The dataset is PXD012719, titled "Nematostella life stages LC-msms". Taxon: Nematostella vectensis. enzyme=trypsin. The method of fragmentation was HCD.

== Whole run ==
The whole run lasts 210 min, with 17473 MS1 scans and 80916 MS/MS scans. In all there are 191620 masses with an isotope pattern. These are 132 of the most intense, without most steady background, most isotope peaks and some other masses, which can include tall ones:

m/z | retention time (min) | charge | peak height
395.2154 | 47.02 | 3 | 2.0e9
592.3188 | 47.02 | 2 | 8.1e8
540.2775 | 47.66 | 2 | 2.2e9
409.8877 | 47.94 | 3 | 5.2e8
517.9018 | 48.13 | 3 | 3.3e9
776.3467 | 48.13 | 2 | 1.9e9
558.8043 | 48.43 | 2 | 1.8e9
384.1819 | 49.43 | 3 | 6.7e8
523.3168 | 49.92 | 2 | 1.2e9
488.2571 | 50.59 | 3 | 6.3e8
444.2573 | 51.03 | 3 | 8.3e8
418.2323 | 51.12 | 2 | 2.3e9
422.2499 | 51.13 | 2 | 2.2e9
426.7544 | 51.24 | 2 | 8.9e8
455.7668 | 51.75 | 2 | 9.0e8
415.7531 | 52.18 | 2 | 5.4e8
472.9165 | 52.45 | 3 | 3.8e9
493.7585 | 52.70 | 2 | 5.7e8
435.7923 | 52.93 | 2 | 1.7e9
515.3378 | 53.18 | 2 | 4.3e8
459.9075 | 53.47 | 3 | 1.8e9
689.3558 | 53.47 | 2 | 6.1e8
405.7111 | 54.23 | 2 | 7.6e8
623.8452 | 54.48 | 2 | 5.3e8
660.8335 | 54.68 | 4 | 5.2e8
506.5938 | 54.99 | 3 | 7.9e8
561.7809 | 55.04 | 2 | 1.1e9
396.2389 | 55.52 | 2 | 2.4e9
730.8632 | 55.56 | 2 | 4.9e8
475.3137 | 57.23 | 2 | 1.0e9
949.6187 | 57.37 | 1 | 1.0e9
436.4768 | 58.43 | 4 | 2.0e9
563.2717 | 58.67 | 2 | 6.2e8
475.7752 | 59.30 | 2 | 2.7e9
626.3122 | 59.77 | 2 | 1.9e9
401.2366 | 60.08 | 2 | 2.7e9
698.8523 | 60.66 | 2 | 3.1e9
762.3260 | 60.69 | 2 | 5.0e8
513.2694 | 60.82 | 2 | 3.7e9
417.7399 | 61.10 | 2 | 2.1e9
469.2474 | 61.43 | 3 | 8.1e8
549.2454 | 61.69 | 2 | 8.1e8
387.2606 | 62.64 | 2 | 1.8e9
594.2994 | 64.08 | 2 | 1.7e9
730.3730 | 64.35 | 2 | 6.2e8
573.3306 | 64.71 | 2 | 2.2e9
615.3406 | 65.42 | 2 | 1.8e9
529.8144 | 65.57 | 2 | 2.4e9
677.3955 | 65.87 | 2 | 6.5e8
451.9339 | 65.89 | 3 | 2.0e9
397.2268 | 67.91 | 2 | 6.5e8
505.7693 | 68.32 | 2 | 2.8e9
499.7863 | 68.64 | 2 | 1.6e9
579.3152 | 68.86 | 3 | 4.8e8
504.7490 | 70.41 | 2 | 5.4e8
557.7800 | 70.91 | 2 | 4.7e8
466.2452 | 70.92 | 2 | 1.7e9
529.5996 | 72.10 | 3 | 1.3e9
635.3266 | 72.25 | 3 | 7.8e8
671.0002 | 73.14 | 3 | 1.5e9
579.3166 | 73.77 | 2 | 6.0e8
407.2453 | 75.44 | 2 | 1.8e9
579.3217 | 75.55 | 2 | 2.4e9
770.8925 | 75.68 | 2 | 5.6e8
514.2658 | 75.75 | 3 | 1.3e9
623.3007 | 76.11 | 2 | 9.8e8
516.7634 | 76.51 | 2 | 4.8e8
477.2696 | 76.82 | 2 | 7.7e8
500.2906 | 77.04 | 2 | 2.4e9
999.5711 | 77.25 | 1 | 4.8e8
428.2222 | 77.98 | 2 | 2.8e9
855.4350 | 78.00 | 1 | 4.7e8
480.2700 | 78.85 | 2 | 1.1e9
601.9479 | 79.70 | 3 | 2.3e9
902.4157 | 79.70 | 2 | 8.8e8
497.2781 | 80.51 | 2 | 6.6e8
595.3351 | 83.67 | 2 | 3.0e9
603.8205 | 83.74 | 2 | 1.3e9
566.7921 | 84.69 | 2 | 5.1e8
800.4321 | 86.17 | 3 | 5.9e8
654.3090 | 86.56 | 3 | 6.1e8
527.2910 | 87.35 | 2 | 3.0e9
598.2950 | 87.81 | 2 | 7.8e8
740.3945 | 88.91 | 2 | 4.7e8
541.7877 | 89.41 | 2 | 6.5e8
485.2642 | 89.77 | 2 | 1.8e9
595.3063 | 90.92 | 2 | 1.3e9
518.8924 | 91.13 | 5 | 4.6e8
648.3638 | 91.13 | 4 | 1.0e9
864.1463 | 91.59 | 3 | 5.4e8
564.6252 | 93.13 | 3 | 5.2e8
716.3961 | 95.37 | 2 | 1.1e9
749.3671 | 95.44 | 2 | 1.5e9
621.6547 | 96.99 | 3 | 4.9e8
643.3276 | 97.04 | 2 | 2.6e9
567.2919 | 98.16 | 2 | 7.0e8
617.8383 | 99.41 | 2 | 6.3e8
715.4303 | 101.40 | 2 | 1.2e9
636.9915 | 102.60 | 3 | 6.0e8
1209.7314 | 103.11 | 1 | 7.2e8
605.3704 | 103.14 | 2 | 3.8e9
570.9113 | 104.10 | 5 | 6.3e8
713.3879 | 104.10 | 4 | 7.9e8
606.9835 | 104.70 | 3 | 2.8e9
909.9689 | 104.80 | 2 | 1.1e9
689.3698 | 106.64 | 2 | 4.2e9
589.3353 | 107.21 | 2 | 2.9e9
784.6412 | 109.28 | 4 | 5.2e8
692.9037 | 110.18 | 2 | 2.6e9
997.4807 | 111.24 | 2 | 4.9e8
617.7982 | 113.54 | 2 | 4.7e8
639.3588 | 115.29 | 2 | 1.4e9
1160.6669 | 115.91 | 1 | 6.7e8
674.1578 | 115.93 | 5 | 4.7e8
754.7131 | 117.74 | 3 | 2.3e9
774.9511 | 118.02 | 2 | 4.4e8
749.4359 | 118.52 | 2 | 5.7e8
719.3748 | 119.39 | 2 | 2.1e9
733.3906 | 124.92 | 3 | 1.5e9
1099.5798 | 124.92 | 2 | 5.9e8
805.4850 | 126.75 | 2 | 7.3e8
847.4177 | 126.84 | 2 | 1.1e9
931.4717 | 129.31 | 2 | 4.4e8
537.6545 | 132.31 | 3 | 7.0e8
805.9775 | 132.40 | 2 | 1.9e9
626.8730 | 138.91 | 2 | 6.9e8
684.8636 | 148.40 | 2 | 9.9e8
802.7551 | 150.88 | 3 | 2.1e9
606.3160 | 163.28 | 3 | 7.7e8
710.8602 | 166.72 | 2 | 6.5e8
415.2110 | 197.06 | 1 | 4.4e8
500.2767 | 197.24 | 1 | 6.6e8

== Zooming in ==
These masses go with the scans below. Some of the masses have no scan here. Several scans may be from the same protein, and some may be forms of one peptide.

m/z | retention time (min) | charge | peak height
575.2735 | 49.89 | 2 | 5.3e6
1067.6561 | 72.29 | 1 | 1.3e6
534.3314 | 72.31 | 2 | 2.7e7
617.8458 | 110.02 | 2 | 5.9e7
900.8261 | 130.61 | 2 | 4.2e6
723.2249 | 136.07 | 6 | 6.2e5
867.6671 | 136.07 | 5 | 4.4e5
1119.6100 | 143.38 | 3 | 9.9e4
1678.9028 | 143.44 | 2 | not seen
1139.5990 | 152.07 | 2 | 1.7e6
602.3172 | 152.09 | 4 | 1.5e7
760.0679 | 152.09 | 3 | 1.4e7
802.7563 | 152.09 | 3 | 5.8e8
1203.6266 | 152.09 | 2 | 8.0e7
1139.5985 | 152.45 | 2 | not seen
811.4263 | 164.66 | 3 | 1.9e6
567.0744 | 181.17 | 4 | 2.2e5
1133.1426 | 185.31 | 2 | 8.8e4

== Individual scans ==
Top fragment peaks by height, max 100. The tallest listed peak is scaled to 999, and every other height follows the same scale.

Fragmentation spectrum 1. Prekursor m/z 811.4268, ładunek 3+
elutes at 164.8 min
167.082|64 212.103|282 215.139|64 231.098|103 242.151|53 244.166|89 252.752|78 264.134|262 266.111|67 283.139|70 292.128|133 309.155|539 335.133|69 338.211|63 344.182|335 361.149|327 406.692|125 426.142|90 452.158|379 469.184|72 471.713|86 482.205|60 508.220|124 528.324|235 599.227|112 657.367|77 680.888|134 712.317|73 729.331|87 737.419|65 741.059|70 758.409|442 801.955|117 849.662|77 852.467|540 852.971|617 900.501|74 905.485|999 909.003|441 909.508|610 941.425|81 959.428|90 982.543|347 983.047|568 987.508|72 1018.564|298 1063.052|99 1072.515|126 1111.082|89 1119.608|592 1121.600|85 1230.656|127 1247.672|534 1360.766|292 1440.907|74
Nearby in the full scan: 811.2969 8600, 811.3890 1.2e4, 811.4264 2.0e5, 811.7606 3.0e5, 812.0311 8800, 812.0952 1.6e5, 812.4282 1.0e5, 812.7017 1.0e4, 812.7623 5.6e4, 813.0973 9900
Candidates, best first:
- [Delta:H(2)C(2)]-QGPC[Carbamidomethyl]FLTELIQTIFTEQRPK (confidence 80%)
What each peak is:
244.17	y2
528.32	y4
657.37	y5
758.41	y6
905.49	y7
1018.56	y8
1119.61	y9
1247.67	y10
1360.77	y11
680.89	y11²⁺
737.42	y12²⁺
801.96	y13²⁺
852.47	y14²⁺
909.00	y15²⁺
982.54	y16²⁺
1111.08	y18²⁺
741.06	y18³⁺
212.10	b2
309.16	b3
469.18	b4
729.33	b6
959.43	b8
1072.52	b9
1230.66	y10-NH3
900.50	y15-NH3²⁺
292.13	b3-NH3
452.16	b4-NH3
599.23	b5-NH3
712.32	b6-NH3
941.43	b8-H2O
215.14	int LT
231.10	int TE
242.15	int IQ
344.18	int LTE
852.97	y14²⁺ 13C
909.51	y15²⁺ 13C
983.05	y16²⁺ 13C

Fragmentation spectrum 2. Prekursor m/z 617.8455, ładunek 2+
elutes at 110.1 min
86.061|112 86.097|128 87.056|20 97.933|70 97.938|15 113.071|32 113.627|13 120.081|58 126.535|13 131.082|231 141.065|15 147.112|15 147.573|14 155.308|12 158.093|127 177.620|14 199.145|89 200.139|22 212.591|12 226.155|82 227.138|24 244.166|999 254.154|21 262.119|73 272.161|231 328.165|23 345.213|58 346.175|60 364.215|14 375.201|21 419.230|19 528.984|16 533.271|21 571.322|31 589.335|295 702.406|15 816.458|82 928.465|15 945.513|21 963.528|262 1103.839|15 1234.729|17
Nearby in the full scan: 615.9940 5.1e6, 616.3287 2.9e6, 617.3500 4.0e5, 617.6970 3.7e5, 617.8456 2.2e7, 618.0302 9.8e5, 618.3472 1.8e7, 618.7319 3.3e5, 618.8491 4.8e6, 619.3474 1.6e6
Candidates, best first:
- [Carbamidomethyl]-TLFNIPFTPK (confidence 70%)
What each peak is:
147.11	y1
244.17	y2
345.21	y3
589.34	y5
816.46	y7
963.53	y8
272.16	b2
419.23	b3
533.27	b4
226.16	y2-H2O
227.14	y2-NH3
571.32	y5-H2O
945.51	y8-H2O
131.08	a1
262.12	int FN
328.17	int PFT-H2O
346.18	int PFT
375.20	int LFN
86.10	Imm-L/I
87.06	Imm-N
120.08	Imm-F

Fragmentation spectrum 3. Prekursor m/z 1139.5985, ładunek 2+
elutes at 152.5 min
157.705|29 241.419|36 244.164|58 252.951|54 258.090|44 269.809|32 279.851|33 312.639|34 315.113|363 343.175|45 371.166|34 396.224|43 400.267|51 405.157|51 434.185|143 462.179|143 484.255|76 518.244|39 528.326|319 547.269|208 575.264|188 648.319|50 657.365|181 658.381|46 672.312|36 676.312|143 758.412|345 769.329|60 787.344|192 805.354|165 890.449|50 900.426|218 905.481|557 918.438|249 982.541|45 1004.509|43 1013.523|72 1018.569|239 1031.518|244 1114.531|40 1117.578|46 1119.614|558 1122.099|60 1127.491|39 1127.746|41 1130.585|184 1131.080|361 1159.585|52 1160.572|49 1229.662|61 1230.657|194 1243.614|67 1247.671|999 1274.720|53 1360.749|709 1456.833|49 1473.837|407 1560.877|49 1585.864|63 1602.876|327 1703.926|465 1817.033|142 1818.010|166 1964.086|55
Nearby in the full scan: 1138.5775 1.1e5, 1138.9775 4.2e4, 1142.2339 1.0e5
Candidates, best first:
- GPC[Carbamidomethyl]FLTELIQTIFTEQRPK (confidence 99%)
What each peak is:
244.16	y2
400.27	y3
528.33	y4
657.37	y5
758.41	y6
905.48	y7
1018.57	y8
1119.61	y9
1247.67	y10
1360.75	y11
1473.84	y12
1602.88	y13
1703.93	y14
1817.03	y15
1964.09	y16
982.54	y16²⁺
315.11	b3
462.18	b4
575.26	b5
676.31	b6
805.35	b7
918.44	b8
1031.52	b9
1159.59	b10
1229.66	y10-H2O
1230.66	y10-NH3
1456.83	y12-NH3
1585.86	y13-NH3
787.34	b7-H2O
900.43	b8-H2O
1013.52	b9-H2O
1243.61	b11-NH3
434.19	a4
547.27	a5
648.32	a6
1130.59	prec-H2O²⁺
1131.08	prec-NH3²⁺
258.09	int PC[Carbamidomethyl]
405.16	int PC[Carbamidomethyl]F
518.24	int PC[Carbamidomethyl]FL

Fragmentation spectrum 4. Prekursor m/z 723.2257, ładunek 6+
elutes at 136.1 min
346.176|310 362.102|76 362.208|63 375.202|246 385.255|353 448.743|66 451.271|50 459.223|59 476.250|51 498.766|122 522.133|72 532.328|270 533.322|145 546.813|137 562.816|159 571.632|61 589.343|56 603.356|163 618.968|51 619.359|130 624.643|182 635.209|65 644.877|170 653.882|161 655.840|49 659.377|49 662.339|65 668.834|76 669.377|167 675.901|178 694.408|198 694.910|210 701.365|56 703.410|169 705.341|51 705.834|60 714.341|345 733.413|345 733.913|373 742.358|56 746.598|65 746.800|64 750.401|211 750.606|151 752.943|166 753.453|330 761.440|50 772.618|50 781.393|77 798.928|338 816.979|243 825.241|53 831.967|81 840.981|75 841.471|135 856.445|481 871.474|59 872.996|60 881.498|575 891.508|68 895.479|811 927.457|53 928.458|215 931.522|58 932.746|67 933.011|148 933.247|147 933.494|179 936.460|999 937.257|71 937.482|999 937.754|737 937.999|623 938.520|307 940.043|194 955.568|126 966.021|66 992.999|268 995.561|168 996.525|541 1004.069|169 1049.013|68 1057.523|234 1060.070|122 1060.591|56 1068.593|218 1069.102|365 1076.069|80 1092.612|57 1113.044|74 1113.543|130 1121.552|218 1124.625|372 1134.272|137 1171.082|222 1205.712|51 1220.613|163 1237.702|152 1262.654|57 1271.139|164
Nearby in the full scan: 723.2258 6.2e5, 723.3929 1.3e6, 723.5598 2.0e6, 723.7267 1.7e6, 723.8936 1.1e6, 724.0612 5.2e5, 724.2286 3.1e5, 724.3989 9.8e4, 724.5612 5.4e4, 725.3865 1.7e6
Candidates, best first:
- TLFNIPFTPKVTLAHLTVVQELC[Carbamidomethyl]DMDLLKTPEHFPIR (confidence 99%)
What each peak is:
385.26	y3
532.33	y4
669.38	y5
895.48	y7
996.53	y8
498.77	y8²⁺
1124.63	y9
562.82	y9²⁺
1237.70	y10
619.36	y10²⁺
675.90	y11²⁺
733.41	y12²⁺
798.93	y13²⁺
856.45	y14²⁺
936.46	y15²⁺
624.64	y15³⁺
993.00	y16²⁺
662.34	y16³⁺
1057.52	y17²⁺
705.34	y17³⁺
1121.55	y18²⁺
1171.08	y19²⁺
1220.61	y20²⁺
1271.14	y21²⁺
1134.27	y29³⁺
362.21	b3
476.25	b4
589.34	b5
840.98	b15²⁺
781.39	y6-NH3
927.46	y15-H2O²⁺
1049.01	y17-NH3²⁺
1113.04	y18-NH3²⁺
1262.65	y21-NH3²⁺
459.22	b4-NH3
831.97	b15-H2O²⁺
346.18	int PFT
362.10	int DMD
375.20	int LFN
522.13	int C[Carbamidomethyl]DMD
733.91	y12²⁺ 13C
1113.54	y18-NH3²⁺ 13C

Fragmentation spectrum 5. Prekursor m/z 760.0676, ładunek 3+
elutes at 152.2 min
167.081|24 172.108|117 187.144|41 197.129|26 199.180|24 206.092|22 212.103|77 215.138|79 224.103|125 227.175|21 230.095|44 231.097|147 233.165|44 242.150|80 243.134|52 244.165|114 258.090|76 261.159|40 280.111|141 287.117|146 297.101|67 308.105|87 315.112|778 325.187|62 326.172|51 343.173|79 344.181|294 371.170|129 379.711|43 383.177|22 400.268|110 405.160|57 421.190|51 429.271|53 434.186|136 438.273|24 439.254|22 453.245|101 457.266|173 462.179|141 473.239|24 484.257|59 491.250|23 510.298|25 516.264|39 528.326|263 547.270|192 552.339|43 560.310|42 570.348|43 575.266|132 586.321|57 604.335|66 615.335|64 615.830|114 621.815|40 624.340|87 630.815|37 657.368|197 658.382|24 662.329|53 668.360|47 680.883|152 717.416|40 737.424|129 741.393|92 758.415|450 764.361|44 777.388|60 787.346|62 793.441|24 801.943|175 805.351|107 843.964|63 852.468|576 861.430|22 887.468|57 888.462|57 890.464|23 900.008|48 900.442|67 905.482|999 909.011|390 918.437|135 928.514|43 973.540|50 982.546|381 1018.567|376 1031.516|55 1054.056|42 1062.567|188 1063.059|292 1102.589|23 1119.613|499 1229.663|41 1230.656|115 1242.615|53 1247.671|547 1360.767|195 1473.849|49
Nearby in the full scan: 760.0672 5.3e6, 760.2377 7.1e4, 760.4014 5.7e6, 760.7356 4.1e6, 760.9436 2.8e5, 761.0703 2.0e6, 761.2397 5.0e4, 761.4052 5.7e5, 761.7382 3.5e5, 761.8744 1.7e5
The same neutral mass as scan 3, at another charge and at about the same time. Recurring here: scan 3's y6, y7, y8, y9, y10, y11, y12 and y16²⁺.
Candidates, best first:
- GPC[Carbamidomethyl]FLTELIQTIFTEQRPK (confidence 99%)
What each peak is:
244.17	y2
400.27	y3
528.33	y4
657.37	y5
758.42	y6
379.71	y6²⁺
905.48	y7
453.25	y7²⁺
1018.57	y8
1119.61	y9
560.31	y9²⁺
1247.67	y10
624.34	y10²⁺
1360.77	y11
680.88	y11²⁺
1473.85	y12
737.42	y12²⁺
801.94	y13²⁺
852.47	y14²⁺
909.01	y15²⁺
982.55	y16²⁺
1062.57	y17²⁺
315.11	b3
462.18	b4
575.27	b5
805.35	b7
918.44	b8
1031.52	b9
741.39	y6-NH3
887.47	y7-H2O
888.46	y7-NH3
1102.59	y9-NH3
1229.66	y10-H2O
1230.66	y10-NH3
615.34	y10-H2O²⁺
615.83	y10-NH3²⁺
900.01	y15-H2O²⁺
973.54	y16-H2O²⁺
1054.06	y17-NH3²⁺
297.10	b3-H2O
787.35	b7-H2O
1242.62	b11-H2O
287.12	a3
434.19	a4
547.27	a5
187.14	int LT-CO
197.13	int LT-H2O
199.18	int LI-CO
215.14	int LT
227.18	int LI
230.10	int PC[Carbamidomethyl]-CO
231.10	int TE
233.17	int FL-CO
242.15	int IQ
243.13	int EL
258.09	int PC[Carbamidomethyl]
261.16	int FL
280.11	int C[Carbamidomethyl]F-CO
308.11	int C[Carbamidomethyl]F
326.17	int LTE-H2O
344.18	int LTE
405.16	int PC[Carbamidomethyl]F
421.19	int C[Carbamidomethyl]FL
457.27	int LTEL
491.25	int FLTE
1063.06	y17²⁺ 13C

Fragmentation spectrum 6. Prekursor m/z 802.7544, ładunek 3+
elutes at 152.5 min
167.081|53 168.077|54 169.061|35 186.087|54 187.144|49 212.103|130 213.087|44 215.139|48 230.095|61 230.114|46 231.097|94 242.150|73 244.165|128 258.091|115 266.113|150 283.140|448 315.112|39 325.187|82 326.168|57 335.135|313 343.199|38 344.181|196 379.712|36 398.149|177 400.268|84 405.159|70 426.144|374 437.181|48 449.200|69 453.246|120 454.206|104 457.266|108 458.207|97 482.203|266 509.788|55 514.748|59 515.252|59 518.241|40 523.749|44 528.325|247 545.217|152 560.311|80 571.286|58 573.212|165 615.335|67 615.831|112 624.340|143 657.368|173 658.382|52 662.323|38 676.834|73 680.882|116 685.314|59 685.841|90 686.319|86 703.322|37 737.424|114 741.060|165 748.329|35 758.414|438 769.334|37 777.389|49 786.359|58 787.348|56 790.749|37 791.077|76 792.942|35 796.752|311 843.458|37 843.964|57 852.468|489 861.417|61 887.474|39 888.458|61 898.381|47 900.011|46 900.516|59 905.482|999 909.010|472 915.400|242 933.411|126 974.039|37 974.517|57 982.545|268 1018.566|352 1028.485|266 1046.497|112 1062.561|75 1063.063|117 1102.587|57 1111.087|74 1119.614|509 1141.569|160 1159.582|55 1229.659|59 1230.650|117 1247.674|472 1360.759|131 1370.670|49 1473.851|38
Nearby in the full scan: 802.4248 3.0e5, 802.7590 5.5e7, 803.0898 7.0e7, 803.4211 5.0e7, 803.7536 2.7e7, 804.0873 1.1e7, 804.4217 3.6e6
Relative to scan 3, this peptide measures about 128.06 Da heavier. The peaks in common include that scan's y6, y7, y8, y9, y10, y11, y12 and y16²⁺. Shifted by that mass: that scan's b5 to 703.32 (b6 here), b7 to 933.41 (b8 here), b8 to 1046.50 (b9 here), b9 to 1159.58 (b10 here).
Candidates, best first:
- QGPC[Carbamidomethyl]FLTELIQTIFTEQRPK (confidence 99%)
What each peak is:
244.17	y2
400.27	y3
528.33	y4
657.37	y5
758.41	y6
379.71	y6²⁺
905.48	y7
453.25	y7²⁺
1018.57	y8
509.79	y8²⁺
1119.61	y9
560.31	y9²⁺
1247.67	y10
624.34	y10²⁺
1360.76	y11
680.88	y11²⁺
1473.85	y12
737.42	y12²⁺
852.47	y14²⁺
909.01	y15²⁺
982.55	y16²⁺
1062.56	y17²⁺
1111.09	y18²⁺
741.06	y18³⁺
186.09	b2
283.14	b3
703.32	b6
933.41	b8
1046.50	b9
1159.58	b10
887.47	y7-H2O
888.46	y7-NH3
1102.59	y9-NH3
1229.66	y10-H2O
1230.65	y10-NH3
615.34	y10-H2O²⁺
615.83	y10-NH3²⁺
792.94	y13-H2O²⁺
843.46	y14-H2O²⁺
843.96	y14-NH3²⁺
900.01	y15-H2O²⁺
974.04	y16-NH3²⁺
168.08	b2-H2O
169.06	b2-NH3
266.11	b3-NH3
426.14	b4-NH3
573.21	b5-NH3
685.31	b6-H2O
786.36	b7-H2O
787.35	b7-NH3
915.40	b8-H2O
1028.49	b9-H2O
1141.57	b10-H2O
1370.67	b12-H2O
796.75	prec-H2O³⁺
187.14	int LT-CO
212.10	int QT-H2O
213.09	int TE-H2O
215.14	int LT
230.10	int PC[Carbamidomethyl]-CO
230.11	int QT
231.10	int TE
242.15	int IQ
258.09	int PC[Carbamidomethyl]
315.11	int GPC[Carbamidomethyl]
325.19	int IQT-H2O
326.17	int LTE-H2O
343.20	int IQT
344.18	int LTE
405.16	int PC[Carbamidomethyl]F
457.27	int LTEL
518.24	int PC[Carbamidomethyl]FL
748.33	int PC[Carbamidomethyl]FLTE
900.52	y15-H2O²⁺ 13C
1063.06	y17²⁺ 13C

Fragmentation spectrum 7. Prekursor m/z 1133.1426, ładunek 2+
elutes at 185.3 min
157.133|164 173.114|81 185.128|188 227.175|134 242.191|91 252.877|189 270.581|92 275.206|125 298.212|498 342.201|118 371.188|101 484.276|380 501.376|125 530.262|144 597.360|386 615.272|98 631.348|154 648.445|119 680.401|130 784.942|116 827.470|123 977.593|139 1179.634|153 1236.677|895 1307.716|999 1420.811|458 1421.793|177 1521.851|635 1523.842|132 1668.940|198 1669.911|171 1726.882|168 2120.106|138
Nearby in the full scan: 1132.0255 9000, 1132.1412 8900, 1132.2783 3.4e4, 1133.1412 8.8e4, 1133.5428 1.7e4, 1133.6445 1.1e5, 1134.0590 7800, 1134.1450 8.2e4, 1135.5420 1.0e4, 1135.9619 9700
Candidates, best first:
- AILLDAFTIAGSDEVTFILKK (confidence 99%)
What each peak is:
275.21	y2
501.38	y4
648.45	y5
977.59	y8
1236.68	y11
1307.72	y12
1420.81	y13
1521.85	y14
1668.94	y15
185.13	b2
298.21	b3
597.36	b6
827.47	b8-H2O
157.13	a2
227.18	int IL
342.20	int LLD

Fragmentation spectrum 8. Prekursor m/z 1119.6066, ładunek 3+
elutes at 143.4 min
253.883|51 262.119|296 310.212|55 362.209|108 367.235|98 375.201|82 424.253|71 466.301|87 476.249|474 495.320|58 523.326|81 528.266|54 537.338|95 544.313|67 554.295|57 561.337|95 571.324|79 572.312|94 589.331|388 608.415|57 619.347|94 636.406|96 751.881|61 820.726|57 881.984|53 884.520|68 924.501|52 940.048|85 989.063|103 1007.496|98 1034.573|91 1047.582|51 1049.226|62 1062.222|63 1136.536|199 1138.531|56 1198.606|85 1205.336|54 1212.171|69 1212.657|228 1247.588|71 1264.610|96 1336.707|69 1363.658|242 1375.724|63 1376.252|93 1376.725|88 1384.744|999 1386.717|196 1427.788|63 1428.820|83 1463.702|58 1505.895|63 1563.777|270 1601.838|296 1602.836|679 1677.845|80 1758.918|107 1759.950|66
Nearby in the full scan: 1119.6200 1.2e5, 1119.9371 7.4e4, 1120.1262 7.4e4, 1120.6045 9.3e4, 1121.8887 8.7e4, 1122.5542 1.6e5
Against scan 4, this peptide measures about 977.51 Da lighter. Shared peaks include scan 4's b3, b4 and b5.
Candidates, best first:
- TLFNIPFTPKVTLAHLTVVQELC[Carbamidomethyl]DMDLLK (confidence 90%)
What each peak is:
619.35	y5
1007.50	y8
1136.54	y9
1264.61	y10
1363.66	y11
1563.78	y13
1212.17	y21²⁺
1384.74	y24²⁺
362.21	b3
476.25	b4
589.33	b5
1247.59	y10-NH3
1375.72	y24-H2O²⁺
1376.25	y24-NH3²⁺
571.32	b5-H2O
572.31	b5-NH3
989.06	b18-NH3²⁺
262.12	int FN
375.20	int LFN

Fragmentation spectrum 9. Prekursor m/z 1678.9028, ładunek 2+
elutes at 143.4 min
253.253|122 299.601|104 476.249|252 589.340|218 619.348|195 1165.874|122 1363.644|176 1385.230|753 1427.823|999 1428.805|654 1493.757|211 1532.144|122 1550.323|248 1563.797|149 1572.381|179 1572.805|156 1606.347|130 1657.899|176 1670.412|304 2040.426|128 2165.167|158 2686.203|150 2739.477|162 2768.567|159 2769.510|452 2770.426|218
The same neutral mass as scan 8, at another charge and at about the same time. Recurring here: scan 8's b4, b5, y5, y11 and y13.
Candidates, best first:
- TLFNIPFTPKVTLAHLTVVQELC[Carbamidomethyl]DMDLLK (confidence 60%)
What each peak is:
619.35	y5
1363.64	y11
1563.80	y13
476.25	b4
589.34	b5
1670.41	prec-NH3²⁺

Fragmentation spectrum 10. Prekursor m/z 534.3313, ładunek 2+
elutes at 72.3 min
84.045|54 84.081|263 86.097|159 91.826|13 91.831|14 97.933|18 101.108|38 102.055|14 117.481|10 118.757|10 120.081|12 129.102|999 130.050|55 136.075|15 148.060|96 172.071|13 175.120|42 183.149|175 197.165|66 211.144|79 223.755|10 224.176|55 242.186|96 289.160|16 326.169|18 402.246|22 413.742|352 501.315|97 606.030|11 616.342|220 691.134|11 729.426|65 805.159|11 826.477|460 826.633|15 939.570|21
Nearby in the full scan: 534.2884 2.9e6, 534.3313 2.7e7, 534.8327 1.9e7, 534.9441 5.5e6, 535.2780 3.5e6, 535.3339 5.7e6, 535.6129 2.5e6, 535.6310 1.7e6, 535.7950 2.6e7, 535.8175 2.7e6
Candidates, best first:
- KLPIDVLNR (confidence 99%)
What each peak is:
175.12	y1
289.16	y2
402.25	y3
501.32	y4
616.34	y5
729.43	y6
826.48	y7
413.74	y7²⁺
939.57	y8
242.19	b2
224.18	b2-H2O
101.11	a1
183.15	int LP-CO
211.14	int LP
326.17	int PID
84.08	Imm-K-NH3
86.10	Imm-L/I

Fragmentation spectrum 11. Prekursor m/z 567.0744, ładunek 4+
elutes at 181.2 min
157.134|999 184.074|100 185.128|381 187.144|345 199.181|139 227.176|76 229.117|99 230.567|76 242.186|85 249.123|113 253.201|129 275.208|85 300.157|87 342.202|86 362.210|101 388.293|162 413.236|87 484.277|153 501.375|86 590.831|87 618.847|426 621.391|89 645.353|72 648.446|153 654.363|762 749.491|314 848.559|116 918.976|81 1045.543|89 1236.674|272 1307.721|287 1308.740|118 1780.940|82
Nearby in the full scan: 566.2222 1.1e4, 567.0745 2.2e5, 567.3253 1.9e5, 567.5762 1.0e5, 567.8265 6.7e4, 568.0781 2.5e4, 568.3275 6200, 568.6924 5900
The same neutral mass as scan 7, in a different charge state, but 4 min earlier. Recurring here: scan 7's b2, y2, y4, y5, y11 and y12.
Candidates, best first:
- AILLDAFTIAGSDEVTFILKK (confidence 90%)
What each peak is:
275.21	y2
388.29	y3
501.38	y4
648.45	y5
749.49	y6
848.56	y7
1236.67	y11
618.85	y11²⁺
1307.72	y12
654.36	y12²⁺
185.13	b2
645.35	y12-H2O²⁺
157.13	a2
199.18	int IL-CO
227.18	int IL
229.12	int LD
242.19	int LK
249.12	int FT
300.16	int LDA
342.20	int LLD
362.21	int FTI
413.24	int LLDA

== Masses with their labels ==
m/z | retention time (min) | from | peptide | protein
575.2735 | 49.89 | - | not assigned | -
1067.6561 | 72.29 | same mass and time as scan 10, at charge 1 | KLPIDVLNR | Vitellogenin (A7S177)
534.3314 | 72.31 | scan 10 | KLPIDVLNR | Vitellogenin (A7S177)
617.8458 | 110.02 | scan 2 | [Carbamidomethyl]-TLFNIPFTPK (uncertain) | Vitellogenin (A7S177), if the peptide is right
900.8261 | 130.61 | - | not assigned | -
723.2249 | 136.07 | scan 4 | TLFNIPFTPKVTLAHLTVVQELC[Carbamidomethyl]DMDLLKTPEHFPIR | Vitellogenin (A7S177)
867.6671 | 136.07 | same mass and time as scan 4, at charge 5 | TLFNIPFTPKVTLAHLTVVQELC[Carbamidomethyl]DMDLLKTPEHFPIR | Vitellogenin (A7S177)
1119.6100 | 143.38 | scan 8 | TLFNIPFTPKVTLAHLTVVQELC[Carbamidomethyl]DMDLLK | Vitellogenin (A7S177)
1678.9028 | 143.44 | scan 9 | TLFNIPFTPKVTLAHLTVVQELC[Carbamidomethyl]DMDLLK (uncertain) | Vitellogenin (A7S177), if the peptide is right
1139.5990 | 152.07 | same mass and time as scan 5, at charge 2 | GPC[Carbamidomethyl]FLTELIQTIFTEQRPK | Vitellogenin (A7S177)
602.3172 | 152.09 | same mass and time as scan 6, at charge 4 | QGPC[Carbamidomethyl]FLTELIQTIFTEQRPK | Vitellogenin (A7S177)
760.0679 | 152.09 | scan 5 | GPC[Carbamidomethyl]FLTELIQTIFTEQRPK | Vitellogenin (A7S177)
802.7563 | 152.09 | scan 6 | QGPC[Carbamidomethyl]FLTELIQTIFTEQRPK | Vitellogenin (A7S177)
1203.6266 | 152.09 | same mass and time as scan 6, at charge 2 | QGPC[Carbamidomethyl]FLTELIQTIFTEQRPK | Vitellogenin (A7S177)
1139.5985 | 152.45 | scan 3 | GPC[Carbamidomethyl]FLTELIQTIFTEQRPK | Vitellogenin (A7S177)
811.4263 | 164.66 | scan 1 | [Delta:H(2)C(2)]-QGPC[Carbamidomethyl]FLTELIQTIFTEQRPK (uncertain) | Vitellogenin (A7S177), if the peptide is right
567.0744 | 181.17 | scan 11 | AILLDAFTIAGSDEVTFILKK | Vitellogenin (A7S177)
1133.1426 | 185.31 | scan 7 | AILLDAFTIAGSDEVTFILKK | Vitellogenin (A7S177)

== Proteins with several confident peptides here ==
- Scans 3, 4, 5, 6, 7, 8, 10 and 11: 6 peptides of Vitellogenin (NEMVEDRAFT_v1g205229, A7S177). These scans cover residues 420-439, 442-462 and 468-513 of its 1488 residues. Scans 1, 2 and 9 may belong here too.